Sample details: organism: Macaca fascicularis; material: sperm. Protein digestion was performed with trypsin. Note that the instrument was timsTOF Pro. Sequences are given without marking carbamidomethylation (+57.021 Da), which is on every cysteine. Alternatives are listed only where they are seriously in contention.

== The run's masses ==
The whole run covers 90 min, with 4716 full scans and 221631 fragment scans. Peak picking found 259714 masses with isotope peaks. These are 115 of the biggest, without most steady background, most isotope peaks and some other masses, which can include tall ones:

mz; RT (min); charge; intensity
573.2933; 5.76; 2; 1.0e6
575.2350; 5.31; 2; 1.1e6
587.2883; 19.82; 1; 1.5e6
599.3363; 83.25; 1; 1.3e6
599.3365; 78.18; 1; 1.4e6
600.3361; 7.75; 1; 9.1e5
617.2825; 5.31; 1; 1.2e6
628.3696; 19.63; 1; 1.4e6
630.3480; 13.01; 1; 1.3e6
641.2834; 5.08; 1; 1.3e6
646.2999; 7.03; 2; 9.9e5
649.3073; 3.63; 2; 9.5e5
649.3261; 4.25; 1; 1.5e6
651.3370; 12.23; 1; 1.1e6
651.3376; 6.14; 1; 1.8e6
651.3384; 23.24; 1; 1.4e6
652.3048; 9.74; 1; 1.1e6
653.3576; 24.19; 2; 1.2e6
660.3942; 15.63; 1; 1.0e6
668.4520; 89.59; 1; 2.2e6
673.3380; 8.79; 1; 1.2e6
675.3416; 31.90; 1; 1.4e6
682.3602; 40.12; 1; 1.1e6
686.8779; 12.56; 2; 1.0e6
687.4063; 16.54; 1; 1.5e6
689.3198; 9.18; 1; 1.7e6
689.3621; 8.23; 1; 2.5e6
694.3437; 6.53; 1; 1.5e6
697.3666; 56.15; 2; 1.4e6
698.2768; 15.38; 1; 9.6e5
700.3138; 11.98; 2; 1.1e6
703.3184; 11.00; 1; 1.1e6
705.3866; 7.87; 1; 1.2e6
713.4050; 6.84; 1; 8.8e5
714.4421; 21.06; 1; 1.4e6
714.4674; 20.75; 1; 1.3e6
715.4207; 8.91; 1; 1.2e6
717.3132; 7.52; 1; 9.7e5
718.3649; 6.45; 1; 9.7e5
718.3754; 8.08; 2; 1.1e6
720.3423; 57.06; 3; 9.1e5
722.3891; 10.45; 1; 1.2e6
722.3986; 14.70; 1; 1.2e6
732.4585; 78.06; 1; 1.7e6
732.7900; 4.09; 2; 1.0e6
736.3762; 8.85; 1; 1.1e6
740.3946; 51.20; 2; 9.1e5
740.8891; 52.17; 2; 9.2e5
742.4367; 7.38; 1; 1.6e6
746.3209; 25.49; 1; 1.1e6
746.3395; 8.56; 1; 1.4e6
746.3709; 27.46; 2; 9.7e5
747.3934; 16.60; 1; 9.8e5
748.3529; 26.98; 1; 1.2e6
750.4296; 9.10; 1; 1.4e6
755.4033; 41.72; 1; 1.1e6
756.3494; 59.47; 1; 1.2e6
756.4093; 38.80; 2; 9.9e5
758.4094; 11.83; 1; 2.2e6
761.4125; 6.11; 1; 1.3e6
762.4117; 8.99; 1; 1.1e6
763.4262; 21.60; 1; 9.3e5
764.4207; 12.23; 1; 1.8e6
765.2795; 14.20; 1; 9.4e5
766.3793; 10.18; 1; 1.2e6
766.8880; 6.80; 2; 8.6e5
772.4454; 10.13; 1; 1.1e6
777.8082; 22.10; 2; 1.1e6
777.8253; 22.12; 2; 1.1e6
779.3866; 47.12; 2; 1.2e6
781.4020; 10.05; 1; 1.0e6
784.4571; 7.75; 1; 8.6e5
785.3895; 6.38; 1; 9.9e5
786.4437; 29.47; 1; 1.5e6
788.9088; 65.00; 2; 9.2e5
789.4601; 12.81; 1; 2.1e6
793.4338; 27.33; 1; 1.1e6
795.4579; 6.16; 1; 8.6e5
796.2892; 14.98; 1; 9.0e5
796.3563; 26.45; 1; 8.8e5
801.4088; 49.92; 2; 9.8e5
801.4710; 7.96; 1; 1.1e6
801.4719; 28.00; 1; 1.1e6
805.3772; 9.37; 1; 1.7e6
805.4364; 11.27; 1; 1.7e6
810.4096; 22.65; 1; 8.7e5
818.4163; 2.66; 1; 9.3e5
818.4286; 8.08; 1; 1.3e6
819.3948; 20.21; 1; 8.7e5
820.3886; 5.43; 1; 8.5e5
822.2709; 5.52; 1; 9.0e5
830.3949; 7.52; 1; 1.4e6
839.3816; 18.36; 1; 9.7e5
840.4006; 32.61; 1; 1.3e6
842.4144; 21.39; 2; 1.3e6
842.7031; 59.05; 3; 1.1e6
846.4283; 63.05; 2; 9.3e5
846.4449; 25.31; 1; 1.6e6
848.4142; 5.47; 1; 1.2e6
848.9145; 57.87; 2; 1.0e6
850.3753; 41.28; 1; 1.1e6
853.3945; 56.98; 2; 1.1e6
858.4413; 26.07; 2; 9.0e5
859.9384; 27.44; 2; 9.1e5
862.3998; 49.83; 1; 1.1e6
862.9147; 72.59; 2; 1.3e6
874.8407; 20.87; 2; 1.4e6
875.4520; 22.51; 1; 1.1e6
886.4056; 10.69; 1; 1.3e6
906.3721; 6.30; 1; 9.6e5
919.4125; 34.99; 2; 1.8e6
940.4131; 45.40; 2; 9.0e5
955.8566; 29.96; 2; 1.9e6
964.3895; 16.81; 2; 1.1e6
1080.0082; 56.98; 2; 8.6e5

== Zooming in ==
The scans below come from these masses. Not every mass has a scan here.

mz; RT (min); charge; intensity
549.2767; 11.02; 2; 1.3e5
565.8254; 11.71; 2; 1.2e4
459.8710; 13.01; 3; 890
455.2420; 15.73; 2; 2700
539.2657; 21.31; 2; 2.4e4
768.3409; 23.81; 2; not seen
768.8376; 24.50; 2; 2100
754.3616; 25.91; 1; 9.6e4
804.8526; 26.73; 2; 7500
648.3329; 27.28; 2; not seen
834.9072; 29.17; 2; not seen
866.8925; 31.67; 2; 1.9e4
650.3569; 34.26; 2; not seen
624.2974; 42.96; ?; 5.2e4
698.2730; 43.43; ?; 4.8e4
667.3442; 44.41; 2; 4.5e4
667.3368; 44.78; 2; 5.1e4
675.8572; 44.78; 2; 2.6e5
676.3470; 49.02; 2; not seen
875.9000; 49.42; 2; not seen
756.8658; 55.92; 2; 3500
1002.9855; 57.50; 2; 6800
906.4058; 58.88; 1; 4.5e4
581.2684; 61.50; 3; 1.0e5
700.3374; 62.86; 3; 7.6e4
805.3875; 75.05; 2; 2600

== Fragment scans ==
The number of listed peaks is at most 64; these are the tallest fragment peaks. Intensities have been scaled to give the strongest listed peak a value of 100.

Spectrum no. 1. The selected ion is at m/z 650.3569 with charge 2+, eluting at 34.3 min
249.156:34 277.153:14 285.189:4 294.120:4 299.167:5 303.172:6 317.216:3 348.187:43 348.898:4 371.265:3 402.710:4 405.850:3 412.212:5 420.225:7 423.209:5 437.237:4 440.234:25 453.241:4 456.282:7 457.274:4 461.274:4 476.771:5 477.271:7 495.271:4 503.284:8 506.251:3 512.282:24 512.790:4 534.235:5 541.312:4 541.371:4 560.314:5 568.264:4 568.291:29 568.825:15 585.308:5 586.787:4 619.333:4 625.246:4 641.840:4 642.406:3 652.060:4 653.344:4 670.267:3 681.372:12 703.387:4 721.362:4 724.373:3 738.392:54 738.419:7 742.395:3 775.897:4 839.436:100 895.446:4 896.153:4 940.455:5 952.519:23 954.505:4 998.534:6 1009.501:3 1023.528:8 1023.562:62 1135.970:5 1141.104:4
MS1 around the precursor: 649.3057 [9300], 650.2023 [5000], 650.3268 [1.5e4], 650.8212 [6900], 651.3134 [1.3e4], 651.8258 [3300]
Hits:
  YIALTGLQHAGR, probability 99%
Ions assigned: [(249.156, "a2"), (277.153, "b2"), (299.167, "internal GLQ"), (303.172, "y3"), (348.187, "b3"), (420.225, "y8++"), (423.209, "y4-NH3"), (440.234, "y4"), (461.274, "b4"), (476.771, "y9++"), (503.284, "y10-H2O++"), (512.282, "y10++"), (560.314, "y11-NH3++"), (568.291, "y5"), (568.825, "y11++"), (619.333, "b6"), (641.840, "p-NH3++"), (681.372, "y6"), (721.362, "y7-NH3"), (738.392, "y7"), (839.436, "y8"), (952.519, "y9"), (1023.562, "y10")]

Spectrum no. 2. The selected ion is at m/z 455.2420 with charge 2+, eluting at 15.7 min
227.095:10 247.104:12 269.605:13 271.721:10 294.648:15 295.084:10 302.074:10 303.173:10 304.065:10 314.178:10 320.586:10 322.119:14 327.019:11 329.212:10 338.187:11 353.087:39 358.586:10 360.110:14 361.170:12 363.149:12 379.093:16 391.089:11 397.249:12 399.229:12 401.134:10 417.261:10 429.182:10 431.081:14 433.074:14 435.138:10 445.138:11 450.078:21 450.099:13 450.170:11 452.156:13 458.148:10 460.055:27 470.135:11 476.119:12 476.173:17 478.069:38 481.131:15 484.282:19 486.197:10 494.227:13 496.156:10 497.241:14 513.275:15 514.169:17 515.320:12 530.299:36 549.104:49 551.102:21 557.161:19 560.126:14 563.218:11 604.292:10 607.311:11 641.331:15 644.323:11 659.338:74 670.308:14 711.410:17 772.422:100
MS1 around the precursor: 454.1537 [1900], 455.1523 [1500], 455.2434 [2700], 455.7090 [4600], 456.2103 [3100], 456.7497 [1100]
Hits:
  HLENIQR, probability 98%
Ions assigned: [(303.173, "y2"), (399.229, "y3-NH3"), (494.227, "b4"), (513.275, "y4-NH3"), (530.299, "y4"), (607.311, "b5"), (641.331, "y5-H2O"), (659.338, "y5"), (772.422, "y6")]

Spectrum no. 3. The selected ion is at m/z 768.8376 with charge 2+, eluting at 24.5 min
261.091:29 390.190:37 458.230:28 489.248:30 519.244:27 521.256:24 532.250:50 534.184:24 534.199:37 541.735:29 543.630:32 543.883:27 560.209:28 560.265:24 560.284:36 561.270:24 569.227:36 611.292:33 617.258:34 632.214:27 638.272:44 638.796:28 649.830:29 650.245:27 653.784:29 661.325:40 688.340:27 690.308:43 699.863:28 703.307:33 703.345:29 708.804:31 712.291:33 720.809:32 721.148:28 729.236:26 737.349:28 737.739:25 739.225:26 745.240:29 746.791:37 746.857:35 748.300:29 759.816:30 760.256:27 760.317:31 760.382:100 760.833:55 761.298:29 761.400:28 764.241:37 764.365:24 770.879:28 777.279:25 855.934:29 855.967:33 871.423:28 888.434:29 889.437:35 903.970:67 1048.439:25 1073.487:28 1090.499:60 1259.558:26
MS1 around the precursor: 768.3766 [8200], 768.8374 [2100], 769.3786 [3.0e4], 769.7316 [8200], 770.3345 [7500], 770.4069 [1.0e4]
Hits:
  MEWSNEVTANAQ[Deamidated]R, probability 50%
  MEWSNEVTAN[Deamidated]AQR, probability 45%
Ions assigned for the leading candidate: [(261.091, "b2"), (489.248, "y4"), (534.199, "b4"), (560.284, "y5"), (638.796, "y11++"), (661.325, "y6"), (760.256, "b6-NH3"), (760.317, "p-NH3++"), (760.382, "y7"), (777.279, "b6"), (871.423, "y8-H2O"), (889.437, "y8"), (1048.439, "b9"), (1073.487, "y10-NH3"), (1090.499, "y10"), (1259.558, "y11-NH3")]

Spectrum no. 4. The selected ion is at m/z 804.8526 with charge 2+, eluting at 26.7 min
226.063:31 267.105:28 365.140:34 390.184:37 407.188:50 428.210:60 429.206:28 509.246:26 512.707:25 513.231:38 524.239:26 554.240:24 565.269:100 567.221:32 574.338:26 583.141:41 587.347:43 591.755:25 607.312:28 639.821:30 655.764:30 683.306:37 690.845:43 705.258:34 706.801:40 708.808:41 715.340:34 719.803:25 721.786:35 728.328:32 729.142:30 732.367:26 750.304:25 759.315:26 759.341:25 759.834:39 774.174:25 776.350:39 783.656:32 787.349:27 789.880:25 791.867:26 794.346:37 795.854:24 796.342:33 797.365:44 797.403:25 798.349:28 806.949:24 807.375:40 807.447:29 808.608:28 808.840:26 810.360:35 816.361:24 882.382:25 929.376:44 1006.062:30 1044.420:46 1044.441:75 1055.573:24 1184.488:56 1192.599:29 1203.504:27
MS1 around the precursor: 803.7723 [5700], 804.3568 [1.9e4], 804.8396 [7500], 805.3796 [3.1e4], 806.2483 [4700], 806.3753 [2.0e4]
Hits:
  GLQEHYSNLCMEK, probability 50%
  GIQEHYSNLCMEK, probability 50%
Ions assigned for the leading candidate: [(365.140, "internal YSN"), (407.188, "y3"), (428.210, "b4"), (513.231, "b9-NH3++"), (565.269, "b5"), (567.221, "y4"), (655.764, "y10++"), (719.803, "y11++"), (728.328, "b6"), (776.350, "y12++"), (794.346, "y6"), (795.854, "p-H2O++"), (796.342, "p-NH3++"), (1044.441, "y8"), (1184.488, "b10-H2O")]

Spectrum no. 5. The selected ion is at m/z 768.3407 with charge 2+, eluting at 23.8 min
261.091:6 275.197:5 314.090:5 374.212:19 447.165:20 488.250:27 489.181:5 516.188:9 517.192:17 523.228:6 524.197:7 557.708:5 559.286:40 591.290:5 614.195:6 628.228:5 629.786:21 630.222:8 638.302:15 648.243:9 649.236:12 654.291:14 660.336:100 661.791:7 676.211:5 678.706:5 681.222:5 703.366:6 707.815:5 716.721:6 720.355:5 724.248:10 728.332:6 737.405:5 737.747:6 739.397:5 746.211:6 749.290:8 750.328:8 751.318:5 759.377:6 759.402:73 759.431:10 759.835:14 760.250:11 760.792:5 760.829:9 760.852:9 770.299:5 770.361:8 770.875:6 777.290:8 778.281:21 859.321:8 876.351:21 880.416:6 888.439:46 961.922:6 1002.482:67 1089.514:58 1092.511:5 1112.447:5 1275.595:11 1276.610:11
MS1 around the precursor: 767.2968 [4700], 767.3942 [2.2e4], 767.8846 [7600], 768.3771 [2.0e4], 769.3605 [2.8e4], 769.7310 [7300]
Hits:
  MEWSNEVTANAQR, probability 99%
Ions assigned: [(261.091, "b2"), (374.212, "y3"), (447.165, "b3"), (488.250, "y4"), (516.188, "b4-H2O"), (559.286, "y5"), (629.786, "y11-NH3++"), (630.222, "b5-H2O"), (638.302, "y11++"), (648.243, "b5"), (660.336, "y6"), (749.290, "a6"), (759.402, "y7"), (759.835, "p-NH3++"), (760.250, "b6-NH3"), (777.290, "b6"), (859.321, "b7-NH3"), (876.351, "b7"), (888.439, "y8"), (1002.482, "y9"), (1089.514, "y10"), (1275.595, "y11")]

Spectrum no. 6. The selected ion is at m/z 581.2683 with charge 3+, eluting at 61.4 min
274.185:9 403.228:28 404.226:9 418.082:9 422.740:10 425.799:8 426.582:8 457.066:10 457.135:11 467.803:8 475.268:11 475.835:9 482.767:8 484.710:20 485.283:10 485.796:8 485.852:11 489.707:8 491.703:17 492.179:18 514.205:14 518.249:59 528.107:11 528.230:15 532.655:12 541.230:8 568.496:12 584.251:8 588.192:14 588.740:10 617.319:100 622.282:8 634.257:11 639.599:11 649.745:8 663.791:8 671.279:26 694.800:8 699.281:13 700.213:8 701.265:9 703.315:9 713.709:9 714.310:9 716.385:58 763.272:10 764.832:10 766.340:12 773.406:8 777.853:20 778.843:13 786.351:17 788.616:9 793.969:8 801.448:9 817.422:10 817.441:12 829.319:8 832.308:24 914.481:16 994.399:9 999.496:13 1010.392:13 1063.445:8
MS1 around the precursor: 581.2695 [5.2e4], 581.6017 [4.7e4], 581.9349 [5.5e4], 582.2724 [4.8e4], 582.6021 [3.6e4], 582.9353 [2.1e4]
Hits: unidentified

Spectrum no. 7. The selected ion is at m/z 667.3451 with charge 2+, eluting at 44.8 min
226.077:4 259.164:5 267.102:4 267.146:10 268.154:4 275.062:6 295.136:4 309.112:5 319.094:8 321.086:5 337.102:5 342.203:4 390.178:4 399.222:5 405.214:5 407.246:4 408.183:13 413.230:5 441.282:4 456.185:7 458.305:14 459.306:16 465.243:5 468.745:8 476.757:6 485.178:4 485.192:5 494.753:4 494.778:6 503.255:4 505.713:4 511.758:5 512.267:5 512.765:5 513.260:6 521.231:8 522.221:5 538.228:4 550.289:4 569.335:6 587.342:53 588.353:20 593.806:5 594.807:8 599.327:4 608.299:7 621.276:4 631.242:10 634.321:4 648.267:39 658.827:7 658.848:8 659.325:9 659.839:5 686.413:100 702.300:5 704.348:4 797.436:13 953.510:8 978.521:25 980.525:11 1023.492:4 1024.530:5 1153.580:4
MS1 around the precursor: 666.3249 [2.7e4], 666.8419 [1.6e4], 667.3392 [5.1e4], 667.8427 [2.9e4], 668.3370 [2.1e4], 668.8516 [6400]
Hits:
  FFNQQ[Ammonia-loss]VEILGR, probability 45%
  FFN[Ammonia-loss]QQVEILGR, probability 5%
  other, probability 50%
Ions assigned for the leading candidate: [(267.146, "a2"), (295.136, "b2"), (399.222, "y7++"), (413.230, "internal EILG"), (458.305, "y4"), (511.758, "y9-NH3++"), (569.335, "y5-H2O"), (587.342, "y5"), (593.806, "y10++"), (631.242, "b5-NH3"), (648.267, "b5"), (658.827, "p-NH3++"), (659.325, "p-NH3++ iso1"), (686.413, "y6"), (797.436, "y7")]

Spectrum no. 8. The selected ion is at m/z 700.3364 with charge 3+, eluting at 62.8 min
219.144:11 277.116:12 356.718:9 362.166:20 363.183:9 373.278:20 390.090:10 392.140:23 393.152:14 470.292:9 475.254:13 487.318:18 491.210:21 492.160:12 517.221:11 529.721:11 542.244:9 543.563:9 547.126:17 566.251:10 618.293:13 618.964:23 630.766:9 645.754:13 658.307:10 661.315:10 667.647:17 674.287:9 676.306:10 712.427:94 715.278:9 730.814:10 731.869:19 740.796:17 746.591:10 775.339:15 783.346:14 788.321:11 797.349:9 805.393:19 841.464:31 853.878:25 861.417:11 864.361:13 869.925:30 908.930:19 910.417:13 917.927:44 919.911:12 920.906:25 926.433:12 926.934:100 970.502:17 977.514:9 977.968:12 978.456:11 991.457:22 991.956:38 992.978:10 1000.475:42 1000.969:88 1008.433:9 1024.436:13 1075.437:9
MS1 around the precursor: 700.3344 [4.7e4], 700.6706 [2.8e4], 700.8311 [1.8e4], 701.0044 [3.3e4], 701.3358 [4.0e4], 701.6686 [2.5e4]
Hits: unassigned

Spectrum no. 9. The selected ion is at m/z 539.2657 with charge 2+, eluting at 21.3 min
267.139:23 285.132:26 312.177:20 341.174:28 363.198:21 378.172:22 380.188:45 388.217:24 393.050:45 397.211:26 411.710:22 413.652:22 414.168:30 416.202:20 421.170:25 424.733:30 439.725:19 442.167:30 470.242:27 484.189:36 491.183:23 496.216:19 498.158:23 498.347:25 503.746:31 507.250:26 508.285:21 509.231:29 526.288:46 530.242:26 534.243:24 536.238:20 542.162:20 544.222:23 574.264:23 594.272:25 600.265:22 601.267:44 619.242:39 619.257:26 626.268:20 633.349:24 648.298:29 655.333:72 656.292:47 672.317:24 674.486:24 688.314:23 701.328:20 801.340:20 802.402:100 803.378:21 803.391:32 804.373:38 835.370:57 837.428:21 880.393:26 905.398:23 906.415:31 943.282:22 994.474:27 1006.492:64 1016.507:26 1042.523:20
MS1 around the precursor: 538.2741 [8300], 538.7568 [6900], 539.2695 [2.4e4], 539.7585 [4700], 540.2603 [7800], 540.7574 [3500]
Hits:
  AGFFEHLEK, probability 95%
Ions assigned: [(503.746, "y8++"), (508.285, "y4-H2O"), (526.288, "y4"), (534.243, "b5-H2O"), (655.333, "y5"), (802.402, "b7"), (1006.492, "y8")]

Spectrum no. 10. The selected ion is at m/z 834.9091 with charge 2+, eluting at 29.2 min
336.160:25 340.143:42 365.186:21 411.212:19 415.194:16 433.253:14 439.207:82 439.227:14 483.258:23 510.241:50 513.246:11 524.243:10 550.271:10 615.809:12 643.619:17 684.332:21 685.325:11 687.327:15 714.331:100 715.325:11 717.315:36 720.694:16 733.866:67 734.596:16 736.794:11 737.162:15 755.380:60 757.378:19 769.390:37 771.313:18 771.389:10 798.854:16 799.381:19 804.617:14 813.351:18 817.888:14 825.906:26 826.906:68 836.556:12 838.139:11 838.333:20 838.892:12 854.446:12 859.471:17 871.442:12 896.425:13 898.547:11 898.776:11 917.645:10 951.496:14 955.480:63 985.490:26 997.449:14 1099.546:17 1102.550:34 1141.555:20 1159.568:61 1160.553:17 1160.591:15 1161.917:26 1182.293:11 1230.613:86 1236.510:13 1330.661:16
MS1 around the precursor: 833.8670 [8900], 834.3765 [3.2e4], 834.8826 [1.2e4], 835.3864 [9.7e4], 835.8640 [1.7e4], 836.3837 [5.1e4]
Hits:
  MAHVAGFTVAHDVSAR, probability 99%
Ions assigned: [(340.143, "b3"), (411.212, "a4"), (439.207, "b4"), (510.241, "b5"), (615.809, "y12++"), (684.332, "y6"), (714.331, "b7"), (733.866, "y14++"), (755.380, "y7"), (769.390, "y15++"), (825.906, "p-H2O++"), (854.446, "y8"), (896.425, "b9-H2O"), (955.480, "y9"), (985.490, "b10"), (1102.550, "y10"), (1141.555, "y11-H2O"), (1159.568, "y11"), (1230.613, "y12")]

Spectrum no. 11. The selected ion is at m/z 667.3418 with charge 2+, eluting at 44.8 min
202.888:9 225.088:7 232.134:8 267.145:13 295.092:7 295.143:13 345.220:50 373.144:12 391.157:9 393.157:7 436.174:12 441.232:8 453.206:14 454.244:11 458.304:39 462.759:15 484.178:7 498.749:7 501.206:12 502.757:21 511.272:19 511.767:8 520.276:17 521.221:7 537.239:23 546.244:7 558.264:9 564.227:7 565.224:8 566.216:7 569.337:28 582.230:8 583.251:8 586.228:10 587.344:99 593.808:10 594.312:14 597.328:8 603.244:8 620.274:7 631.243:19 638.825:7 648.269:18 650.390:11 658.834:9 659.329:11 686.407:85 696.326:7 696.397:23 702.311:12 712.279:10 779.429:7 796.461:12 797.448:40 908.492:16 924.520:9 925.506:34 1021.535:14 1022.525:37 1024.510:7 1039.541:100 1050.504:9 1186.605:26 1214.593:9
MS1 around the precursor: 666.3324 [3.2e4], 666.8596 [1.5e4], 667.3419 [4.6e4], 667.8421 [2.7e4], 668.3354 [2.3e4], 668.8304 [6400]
Hits:
  FFNQQ[Ammonia-loss]VEILGR, probability 75%
  other, probability 25%
Ions assigned: [(232.134, "y2"), (267.145, "a2"), (295.143, "b2"), (345.220, "y3"), (453.206, "internal NQQ[Ammonia-loss]V"), (454.244, "y8-H2O++"), (458.304, "y4"), (501.206, "internal FNQQ[Ammonia-loss]"), (511.272, "y9-H2O++"), (511.767, "y9-NH3++"), (520.276, "y9++"), (537.239, "b4"), (569.337, "y5-H2O"), (587.344, "y5"), (593.808, "y10++"), (594.312, "y10++ iso1"), (620.274, "a5"), (631.243, "b5-NH3"), (648.269, "b5"), (658.834, "p-NH3++"), (659.329, "p-NH3++ iso1"), (686.407, "y6"), (779.429, "y7-H2O"), (797.448, "y7"), (925.506, "y8"), (1021.535, "y9-H2O"), (1022.525, "y9-NH3"), (1039.541, "y9"), (1186.605, "y10")]

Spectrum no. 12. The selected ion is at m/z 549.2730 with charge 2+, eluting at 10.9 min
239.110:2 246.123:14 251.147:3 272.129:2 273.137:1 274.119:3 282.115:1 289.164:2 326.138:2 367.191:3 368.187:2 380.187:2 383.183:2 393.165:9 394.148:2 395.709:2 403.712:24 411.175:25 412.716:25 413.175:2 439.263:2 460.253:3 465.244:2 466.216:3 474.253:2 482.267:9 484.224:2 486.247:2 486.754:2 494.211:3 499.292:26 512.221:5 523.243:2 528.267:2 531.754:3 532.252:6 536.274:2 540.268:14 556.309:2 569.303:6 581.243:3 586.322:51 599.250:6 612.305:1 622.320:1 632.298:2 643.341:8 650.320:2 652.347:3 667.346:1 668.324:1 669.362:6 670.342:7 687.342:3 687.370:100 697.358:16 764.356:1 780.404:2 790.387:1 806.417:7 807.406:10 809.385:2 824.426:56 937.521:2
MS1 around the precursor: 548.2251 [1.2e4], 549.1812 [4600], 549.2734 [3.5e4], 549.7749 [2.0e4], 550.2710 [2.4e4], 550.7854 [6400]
Hits:
  CIHTSPLNR, probability 50%
  CIHTSPINR, probability 50%
Ions assigned for the leading candidate: [(239.110, "internal HT"), (246.123, "a2"), (251.147, "internal IH"), (272.129, "y2-NH3"), (274.119, "b2"), (383.183, "a3"), (393.165, "b3-H2O"), (403.712, "y7-H2O++"), (411.175, "b3"), (412.716, "y7++"), (460.253, "y8-H2O++"), (482.267, "y4-NH3"), (484.224, "a4"), (494.211, "b4-H2O"), (499.292, "y4"), (512.221, "b4"), (540.268, "p-H2O++"), (581.243, "b5-H2O"), (586.322, "y5"), (599.250, "b5"), (669.362, "y6-H2O"), (670.342, "y6-NH3"), (687.370, "y6"), (806.417, "y7-H2O"), (807.406, "y7-NH3"), (809.385, "b7"), (824.426, "y7")]

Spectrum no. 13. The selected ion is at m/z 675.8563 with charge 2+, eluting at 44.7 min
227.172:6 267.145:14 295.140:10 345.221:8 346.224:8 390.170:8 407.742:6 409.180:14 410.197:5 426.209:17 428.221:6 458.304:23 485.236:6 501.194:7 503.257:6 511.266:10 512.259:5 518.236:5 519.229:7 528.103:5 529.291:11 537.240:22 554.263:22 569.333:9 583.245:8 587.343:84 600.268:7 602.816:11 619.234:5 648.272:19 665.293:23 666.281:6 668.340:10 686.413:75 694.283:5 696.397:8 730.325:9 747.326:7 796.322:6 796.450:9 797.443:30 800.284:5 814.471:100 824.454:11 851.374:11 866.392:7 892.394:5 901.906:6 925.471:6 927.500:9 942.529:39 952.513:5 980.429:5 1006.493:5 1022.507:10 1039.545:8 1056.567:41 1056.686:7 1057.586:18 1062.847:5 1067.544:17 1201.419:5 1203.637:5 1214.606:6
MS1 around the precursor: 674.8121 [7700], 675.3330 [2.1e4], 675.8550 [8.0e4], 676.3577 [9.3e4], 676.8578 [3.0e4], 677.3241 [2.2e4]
Hits:
  FFNQQVEILGR, probability 99%
Ions assigned: [(227.172, "internal IL"), (267.145, "a2"), (295.140, "b2"), (345.221, "y3"), (407.742, "y7++"), (409.180, "b3"), (458.304, "y4"), (519.229, "b4-H2O"), (537.240, "b4"), (569.333, "y5-H2O"), (587.343, "y5"), (648.272, "b5-NH3"), (665.293, "b5"), (686.413, "y6"), (796.450, "y7-H2O"), (797.443, "y7-NH3"), (814.471, "y7"), (942.529, "y8"), (1006.493, "b8"), (1039.545, "y9-NH3"), (1056.567, "y9"), (1203.637, "y10")]

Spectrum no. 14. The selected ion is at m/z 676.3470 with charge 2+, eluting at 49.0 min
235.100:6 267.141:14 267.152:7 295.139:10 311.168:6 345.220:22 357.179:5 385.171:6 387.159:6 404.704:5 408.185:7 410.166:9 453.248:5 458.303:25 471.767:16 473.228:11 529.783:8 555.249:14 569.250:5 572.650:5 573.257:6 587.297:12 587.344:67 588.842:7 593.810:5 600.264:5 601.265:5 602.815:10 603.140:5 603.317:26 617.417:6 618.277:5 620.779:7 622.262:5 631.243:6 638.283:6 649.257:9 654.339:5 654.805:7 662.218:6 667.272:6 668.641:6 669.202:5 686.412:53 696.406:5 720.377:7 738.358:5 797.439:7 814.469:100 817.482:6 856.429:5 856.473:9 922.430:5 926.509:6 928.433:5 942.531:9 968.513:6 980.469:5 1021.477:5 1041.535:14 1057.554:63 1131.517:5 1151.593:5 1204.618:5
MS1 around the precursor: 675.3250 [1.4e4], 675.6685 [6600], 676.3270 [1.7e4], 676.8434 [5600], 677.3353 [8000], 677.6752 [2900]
Relative to scan 13, this peptide measures about 0.98 Da heavier. The peaks in common include that scan's b2, y3, y4, y5, y6, y7 and y8. Moved by the same mass: scan 13's b3 to 410.166, y9 to 1057.554, y10 to 1204.618.
Hits:
  FFN[Deamidated]QQVEILGR, probability 99%
Ions assigned: [(295.139, "b2"), (345.220, "y3"), (410.166, "b3"), (458.303, "y4"), (471.767, "y8++"), (587.344, "y5"), (593.810, "y10-H2O++"), (602.815, "y10++"), (649.257, "b5-NH3"), (686.412, "y6"), (797.439, "y7-NH3"), (814.469, "y7"), (942.531, "y8"), (1057.554, "y9"), (1204.618, "y10")]

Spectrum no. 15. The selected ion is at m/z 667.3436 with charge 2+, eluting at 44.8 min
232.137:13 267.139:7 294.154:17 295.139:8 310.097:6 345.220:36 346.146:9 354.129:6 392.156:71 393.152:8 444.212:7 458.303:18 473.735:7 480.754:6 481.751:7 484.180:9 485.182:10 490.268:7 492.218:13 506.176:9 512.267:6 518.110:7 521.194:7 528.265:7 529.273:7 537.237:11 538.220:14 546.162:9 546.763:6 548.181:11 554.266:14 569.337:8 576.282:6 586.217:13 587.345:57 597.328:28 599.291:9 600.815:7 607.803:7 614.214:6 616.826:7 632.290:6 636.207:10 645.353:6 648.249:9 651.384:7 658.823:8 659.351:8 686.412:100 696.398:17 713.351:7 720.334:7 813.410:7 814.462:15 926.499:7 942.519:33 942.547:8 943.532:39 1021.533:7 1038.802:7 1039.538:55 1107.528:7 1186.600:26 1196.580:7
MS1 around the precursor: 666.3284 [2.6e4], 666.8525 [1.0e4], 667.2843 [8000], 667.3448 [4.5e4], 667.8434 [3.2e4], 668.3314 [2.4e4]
Compared with scan 13, the neutral mass is about 17.03 Da lighter. Recurring here: that scan's b2, y3, y4, y5, y6, y7 and y8. Moved by the same mass: scan 13's b3 to 392.156, y9 to 1039.538, y10 to 1186.600.
Hits:
  FFN[Ammonia-loss]QQVEILGR, probability 75%
  other, probability 25%
Ions assigned: [(232.137, "y2"), (295.139, "b2"), (345.220, "y3"), (392.156, "b3"), (458.303, "y4"), (569.337, "y5-H2O"), (587.345, "y5"), (658.823, "p-NH3++"), (686.412, "y6"), (814.462, "y7"), (942.519, "y8"), (1021.533, "y9-H2O"), (1039.538, "y9"), (1186.600, "y10")]

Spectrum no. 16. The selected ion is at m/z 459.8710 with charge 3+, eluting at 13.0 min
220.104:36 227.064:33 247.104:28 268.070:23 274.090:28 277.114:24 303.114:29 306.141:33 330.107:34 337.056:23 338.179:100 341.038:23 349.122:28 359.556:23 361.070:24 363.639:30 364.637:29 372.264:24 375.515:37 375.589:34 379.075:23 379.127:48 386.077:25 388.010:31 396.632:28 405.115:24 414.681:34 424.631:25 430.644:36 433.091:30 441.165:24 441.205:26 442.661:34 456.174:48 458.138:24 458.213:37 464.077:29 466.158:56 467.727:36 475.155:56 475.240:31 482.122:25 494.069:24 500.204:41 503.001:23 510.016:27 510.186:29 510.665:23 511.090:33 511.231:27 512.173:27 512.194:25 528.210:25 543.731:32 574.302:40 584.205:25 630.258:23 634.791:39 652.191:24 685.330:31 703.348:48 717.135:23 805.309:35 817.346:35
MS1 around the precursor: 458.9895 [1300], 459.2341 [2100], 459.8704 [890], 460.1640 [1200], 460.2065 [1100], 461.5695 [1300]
Hits:
  QNDT[Dehydrated]SFEVHYR, probability 35%
  QNDTS[Dehydrated]FEVHYR, probability 25%
  QND[Dehydrated]TSFEVHYR, probability 25%
  other, probability 15%
Ions assigned for the leading candidate: [(338.179, "y2"), (441.165, "b4"), (458.213, "y3-NH3"), (475.240, "y3"), (500.204, "a5"), (510.186, "b5-H2O"), (528.210, "b5"), (574.302, "y4"), (685.330, "y5-H2O"), (703.348, "y5")]

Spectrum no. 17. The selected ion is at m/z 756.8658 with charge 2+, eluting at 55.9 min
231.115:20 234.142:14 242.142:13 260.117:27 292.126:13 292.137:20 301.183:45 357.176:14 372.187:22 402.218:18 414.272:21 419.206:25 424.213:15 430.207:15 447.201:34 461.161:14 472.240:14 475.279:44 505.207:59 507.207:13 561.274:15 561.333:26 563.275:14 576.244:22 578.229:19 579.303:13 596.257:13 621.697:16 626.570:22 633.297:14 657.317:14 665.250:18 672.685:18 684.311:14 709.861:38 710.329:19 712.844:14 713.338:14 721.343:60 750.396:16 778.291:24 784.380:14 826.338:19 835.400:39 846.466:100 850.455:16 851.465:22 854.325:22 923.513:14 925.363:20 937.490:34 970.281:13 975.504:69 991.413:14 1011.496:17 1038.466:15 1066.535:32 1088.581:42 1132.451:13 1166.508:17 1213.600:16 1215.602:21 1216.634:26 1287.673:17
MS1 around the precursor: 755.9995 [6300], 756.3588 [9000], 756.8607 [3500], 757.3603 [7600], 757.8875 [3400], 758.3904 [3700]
Hits:
  APMFESDFIQISK, probability 99%
Ions assigned: [(234.142, "y2"), (419.206, "a4"), (447.201, "b4"), (475.279, "y4"), (505.207, "internal PMFE"), (576.244, "b5"), (712.844, "y12-NH3++"), (721.343, "y12++"), (778.291, "b7"), (850.455, "y7"), (925.363, "b8"), (937.490, "y8"), (1038.466, "b9"), (1066.535, "y9"), (1166.508, "b10"), (1213.600, "y10")]

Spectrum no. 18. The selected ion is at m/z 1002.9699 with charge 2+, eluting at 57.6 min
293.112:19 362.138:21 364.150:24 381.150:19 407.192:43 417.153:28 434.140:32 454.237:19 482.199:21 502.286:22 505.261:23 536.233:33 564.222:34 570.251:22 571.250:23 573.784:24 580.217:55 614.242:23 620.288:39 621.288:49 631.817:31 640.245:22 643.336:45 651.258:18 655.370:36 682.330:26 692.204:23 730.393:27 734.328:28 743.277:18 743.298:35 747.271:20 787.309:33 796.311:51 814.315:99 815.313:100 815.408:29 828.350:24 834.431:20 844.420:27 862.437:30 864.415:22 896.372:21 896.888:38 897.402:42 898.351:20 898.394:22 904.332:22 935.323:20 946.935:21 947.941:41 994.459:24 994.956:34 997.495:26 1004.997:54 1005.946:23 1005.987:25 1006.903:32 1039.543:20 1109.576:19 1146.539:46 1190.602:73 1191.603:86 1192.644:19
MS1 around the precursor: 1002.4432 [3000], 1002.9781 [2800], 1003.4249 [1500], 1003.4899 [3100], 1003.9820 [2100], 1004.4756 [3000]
Hits:
  YSEAEYAPPIYIAEMEK isolated at M+1, probability 80%
  other, probability 20%
Ions assigned: [(407.192, "y3"), (536.233, "y4"), (580.217, "b5"), (743.277, "b6"), (796.311, "b7-H2O"), (814.315, "b7"), (815.313, "b7 iso1"), (1190.602, "y10"), (1191.603, "y10 iso1")]

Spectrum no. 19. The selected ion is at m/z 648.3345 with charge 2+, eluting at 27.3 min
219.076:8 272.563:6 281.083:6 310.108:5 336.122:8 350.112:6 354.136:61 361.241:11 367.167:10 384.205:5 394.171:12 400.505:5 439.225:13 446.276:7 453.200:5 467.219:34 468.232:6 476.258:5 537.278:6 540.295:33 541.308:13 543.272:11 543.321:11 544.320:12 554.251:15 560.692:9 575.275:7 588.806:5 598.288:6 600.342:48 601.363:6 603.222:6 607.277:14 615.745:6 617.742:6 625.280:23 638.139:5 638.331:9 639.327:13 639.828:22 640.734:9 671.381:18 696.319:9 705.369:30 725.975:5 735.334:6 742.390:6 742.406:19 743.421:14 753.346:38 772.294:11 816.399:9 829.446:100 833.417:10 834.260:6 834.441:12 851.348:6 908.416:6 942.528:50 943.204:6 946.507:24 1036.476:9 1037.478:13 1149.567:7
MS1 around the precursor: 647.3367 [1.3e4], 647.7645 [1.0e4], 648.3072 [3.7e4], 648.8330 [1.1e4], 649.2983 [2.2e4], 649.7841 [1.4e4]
Hits:
  TDHISAAGPWLK, probability 99%
Ions assigned: [(336.122, "b3-H2O"), (354.136, "b3"), (439.225, "a4"), (446.276, "y3"), (453.200, "internal DHIS"), (467.219, "b4"), (540.295, "y10++"), (543.321, "y4"), (554.251, "b5"), (575.275, "b11++"), (588.806, "y11-H2O++"), (600.342, "y5"), (607.277, "b6-H2O"), (625.280, "b6"), (639.327, "p-H2O++"), (639.828, "p-NH3++"), (671.381, "y6"), (696.319, "b7"), (735.334, "b8-H2O"), (742.406, "y7"), (753.346, "b8"), (829.446, "y8"), (942.528, "y9"), (1036.476, "b10"), (1149.567, "b11")]

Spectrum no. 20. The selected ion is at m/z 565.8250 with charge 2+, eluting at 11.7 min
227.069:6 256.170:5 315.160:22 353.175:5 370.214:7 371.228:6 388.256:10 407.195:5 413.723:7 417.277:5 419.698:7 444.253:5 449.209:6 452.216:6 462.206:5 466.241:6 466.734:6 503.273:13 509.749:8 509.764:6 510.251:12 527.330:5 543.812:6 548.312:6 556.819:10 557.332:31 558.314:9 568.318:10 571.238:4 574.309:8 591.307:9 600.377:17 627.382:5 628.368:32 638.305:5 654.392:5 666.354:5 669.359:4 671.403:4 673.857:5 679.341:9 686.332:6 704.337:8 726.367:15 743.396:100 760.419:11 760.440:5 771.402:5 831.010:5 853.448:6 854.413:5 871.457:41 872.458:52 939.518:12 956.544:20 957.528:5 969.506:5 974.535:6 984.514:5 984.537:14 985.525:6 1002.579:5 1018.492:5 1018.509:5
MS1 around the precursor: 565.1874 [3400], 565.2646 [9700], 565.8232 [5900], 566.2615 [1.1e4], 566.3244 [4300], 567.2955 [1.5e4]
Hits:
  RVTSIADQLK, probability 99%
Ions assigned: [(256.170, "b2"), (371.228, "y3-NH3"), (388.256, "y3"), (444.253, "b4"), (503.273, "y4"), (556.819, "p-H2O++"), (557.332, "b5"), (574.309, "y5"), (600.377, "a6"), (628.368, "b6"), (726.367, "b7-NH3"), (743.396, "b7"), (853.448, "b8-H2O"), (854.413, "b8-NH3"), (871.457, "b8"), (956.544, "y9-H2O"), (957.528, "y9-NH3"), (974.535, "y9"), (984.537, "b9")]

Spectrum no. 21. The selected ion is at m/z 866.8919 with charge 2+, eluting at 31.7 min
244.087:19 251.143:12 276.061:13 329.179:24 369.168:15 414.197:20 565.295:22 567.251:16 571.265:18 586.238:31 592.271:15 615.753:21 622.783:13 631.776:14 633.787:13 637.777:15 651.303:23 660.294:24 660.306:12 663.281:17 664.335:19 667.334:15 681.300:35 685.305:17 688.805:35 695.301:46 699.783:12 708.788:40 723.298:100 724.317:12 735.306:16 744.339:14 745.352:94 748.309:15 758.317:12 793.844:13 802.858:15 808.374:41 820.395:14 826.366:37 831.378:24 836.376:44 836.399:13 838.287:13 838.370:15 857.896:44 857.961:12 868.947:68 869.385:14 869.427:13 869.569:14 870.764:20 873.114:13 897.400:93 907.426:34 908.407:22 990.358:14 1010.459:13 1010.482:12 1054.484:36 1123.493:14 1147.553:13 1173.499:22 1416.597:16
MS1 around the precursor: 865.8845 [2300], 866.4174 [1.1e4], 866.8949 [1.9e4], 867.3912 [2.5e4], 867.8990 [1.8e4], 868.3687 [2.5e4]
Hits:
  AGDLGGDHLAFSCDVAK, probability 99%
Ions assigned: [(244.087, "b3"), (276.061, "internal CD"), (414.197, "b5"), (571.265, "b12++"), (586.238, "b7"), (592.271, "y5"), (622.783, "y11-H2O++"), (651.303, "y12-H2O++"), (660.306, "y12++"), (688.805, "y13++"), (695.301, "a8"), (699.783, "b14-H2O++"), (708.788, "b14++"), (723.298, "b8"), (745.352, "y14++"), (758.317, "b15++"), (793.844, "b16++"), (802.858, "y15++"), (808.374, "y7-H2O"), (826.366, "y7"), (831.378, "y16++"), (836.399, "b9"), (857.896, "p-H2O++"), (897.400, "y8"), (907.426, "b10"), (1010.482, "y9"), (1054.484, "b11"), (1123.493, "b12-H2O"), (1147.553, "y10"), (1416.597, "b14")]

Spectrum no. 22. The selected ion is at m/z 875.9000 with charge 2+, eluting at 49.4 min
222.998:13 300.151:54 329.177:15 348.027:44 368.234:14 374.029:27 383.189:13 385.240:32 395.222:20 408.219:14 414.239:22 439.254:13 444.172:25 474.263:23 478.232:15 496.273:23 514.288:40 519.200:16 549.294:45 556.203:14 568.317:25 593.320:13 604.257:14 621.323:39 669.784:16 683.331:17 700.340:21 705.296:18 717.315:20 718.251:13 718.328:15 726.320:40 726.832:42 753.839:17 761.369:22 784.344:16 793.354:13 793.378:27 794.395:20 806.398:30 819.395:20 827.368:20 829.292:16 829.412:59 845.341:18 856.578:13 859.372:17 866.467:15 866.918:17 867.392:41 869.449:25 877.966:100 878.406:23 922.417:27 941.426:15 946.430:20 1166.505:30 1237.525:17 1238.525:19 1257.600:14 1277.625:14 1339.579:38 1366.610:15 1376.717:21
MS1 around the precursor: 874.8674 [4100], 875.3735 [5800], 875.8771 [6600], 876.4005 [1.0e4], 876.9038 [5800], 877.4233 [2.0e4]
Hits:
  EGLITADEEGDFIDAR, probability 99%
Ions assigned: [(300.151, "b3"), (385.240, "internal GLIT"), (395.222, "b4-H2O"), (474.263, "y4"), (496.273, "b5-H2O"), (514.288, "b5"), (621.323, "y5"), (669.784, "y12++"), (700.340, "b7"), (717.315, "y13-H2O++"), (726.320, "y13++"), (793.378, "y7"), (866.918, "p-H2O++"), (867.392, "p-NH3++"), (922.417, "y8"), (1166.505, "y10"), (1237.525, "y11"), (1238.525, "y11 iso1")]

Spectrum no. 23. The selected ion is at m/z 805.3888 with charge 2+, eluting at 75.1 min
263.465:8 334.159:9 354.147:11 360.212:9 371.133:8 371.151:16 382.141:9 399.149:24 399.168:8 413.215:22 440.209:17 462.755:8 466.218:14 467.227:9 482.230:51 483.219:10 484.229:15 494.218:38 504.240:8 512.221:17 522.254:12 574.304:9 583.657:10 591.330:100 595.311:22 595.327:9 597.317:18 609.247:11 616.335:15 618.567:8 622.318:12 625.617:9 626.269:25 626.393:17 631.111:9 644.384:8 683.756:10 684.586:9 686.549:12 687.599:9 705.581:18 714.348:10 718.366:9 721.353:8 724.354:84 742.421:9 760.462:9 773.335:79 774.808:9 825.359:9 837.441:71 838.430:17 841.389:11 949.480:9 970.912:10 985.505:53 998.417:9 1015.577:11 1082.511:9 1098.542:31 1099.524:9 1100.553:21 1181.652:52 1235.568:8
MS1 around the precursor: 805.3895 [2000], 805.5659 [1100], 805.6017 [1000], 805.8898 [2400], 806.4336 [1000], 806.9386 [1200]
Hits:
  [Gln->pyro-Glu]-QGETLNFLEIGYSR, probability 99%
Ions assigned: [(371.151, "a4"), (399.149, "b4"), (482.230, "y4"), (494.218, "b5-H2O"), (504.240, "internal NFLE"), (512.221, "b5"), (595.311, "y5"), (597.317, "y10-H2O++"), (609.247, "b6-NH3"), (626.269, "b6"), (721.353, "y12++"), (724.354, "y6"), (773.335, "b7"), (837.441, "y7"), (1098.542, "y9")]

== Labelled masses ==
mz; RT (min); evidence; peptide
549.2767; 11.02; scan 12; CIHTSPLNR (I or L uncertain)
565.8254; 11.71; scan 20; RVTSIADQLK
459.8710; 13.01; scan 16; QNDT[Dehydrated]SFEVHYR (site uncertain)
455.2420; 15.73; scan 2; HLENIQR
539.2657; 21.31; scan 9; AGFFEHLEK
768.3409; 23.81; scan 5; MEWSNEVTANAQR
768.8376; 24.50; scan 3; MEWSNEVTANAQ[Deamidated]R (site uncertain)
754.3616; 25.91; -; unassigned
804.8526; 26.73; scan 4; GLQEHYSNLCMEK (I or L uncertain)
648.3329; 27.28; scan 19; TDHISAAGPWLK
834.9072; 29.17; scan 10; MAHVAGFTVAHDVSAR
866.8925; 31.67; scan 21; AGDLGGDHLAFSCDVAK
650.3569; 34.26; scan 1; YIALTGLQHAGR
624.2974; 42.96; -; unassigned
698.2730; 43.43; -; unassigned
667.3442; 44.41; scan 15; FFN[Ammonia-loss]QQVEILGR (uncertain)
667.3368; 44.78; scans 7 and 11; FFNQQ[Ammonia-loss]VEILGR (uncertain)
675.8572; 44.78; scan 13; FFNQQVEILGR
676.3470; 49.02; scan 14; FFN[Deamidated]QQVEILGR
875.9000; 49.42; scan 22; EGLITADEEGDFIDAR
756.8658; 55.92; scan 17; APMFESDFIQISK
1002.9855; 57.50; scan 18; YSEAEYAPPIYIAEMEK isolated at M+1 (uncertain)
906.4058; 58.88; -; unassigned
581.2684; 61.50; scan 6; unassigned
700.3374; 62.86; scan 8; unassigned
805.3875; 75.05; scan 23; [Gln->pyro-Glu]-QGETLNFLEIGYSR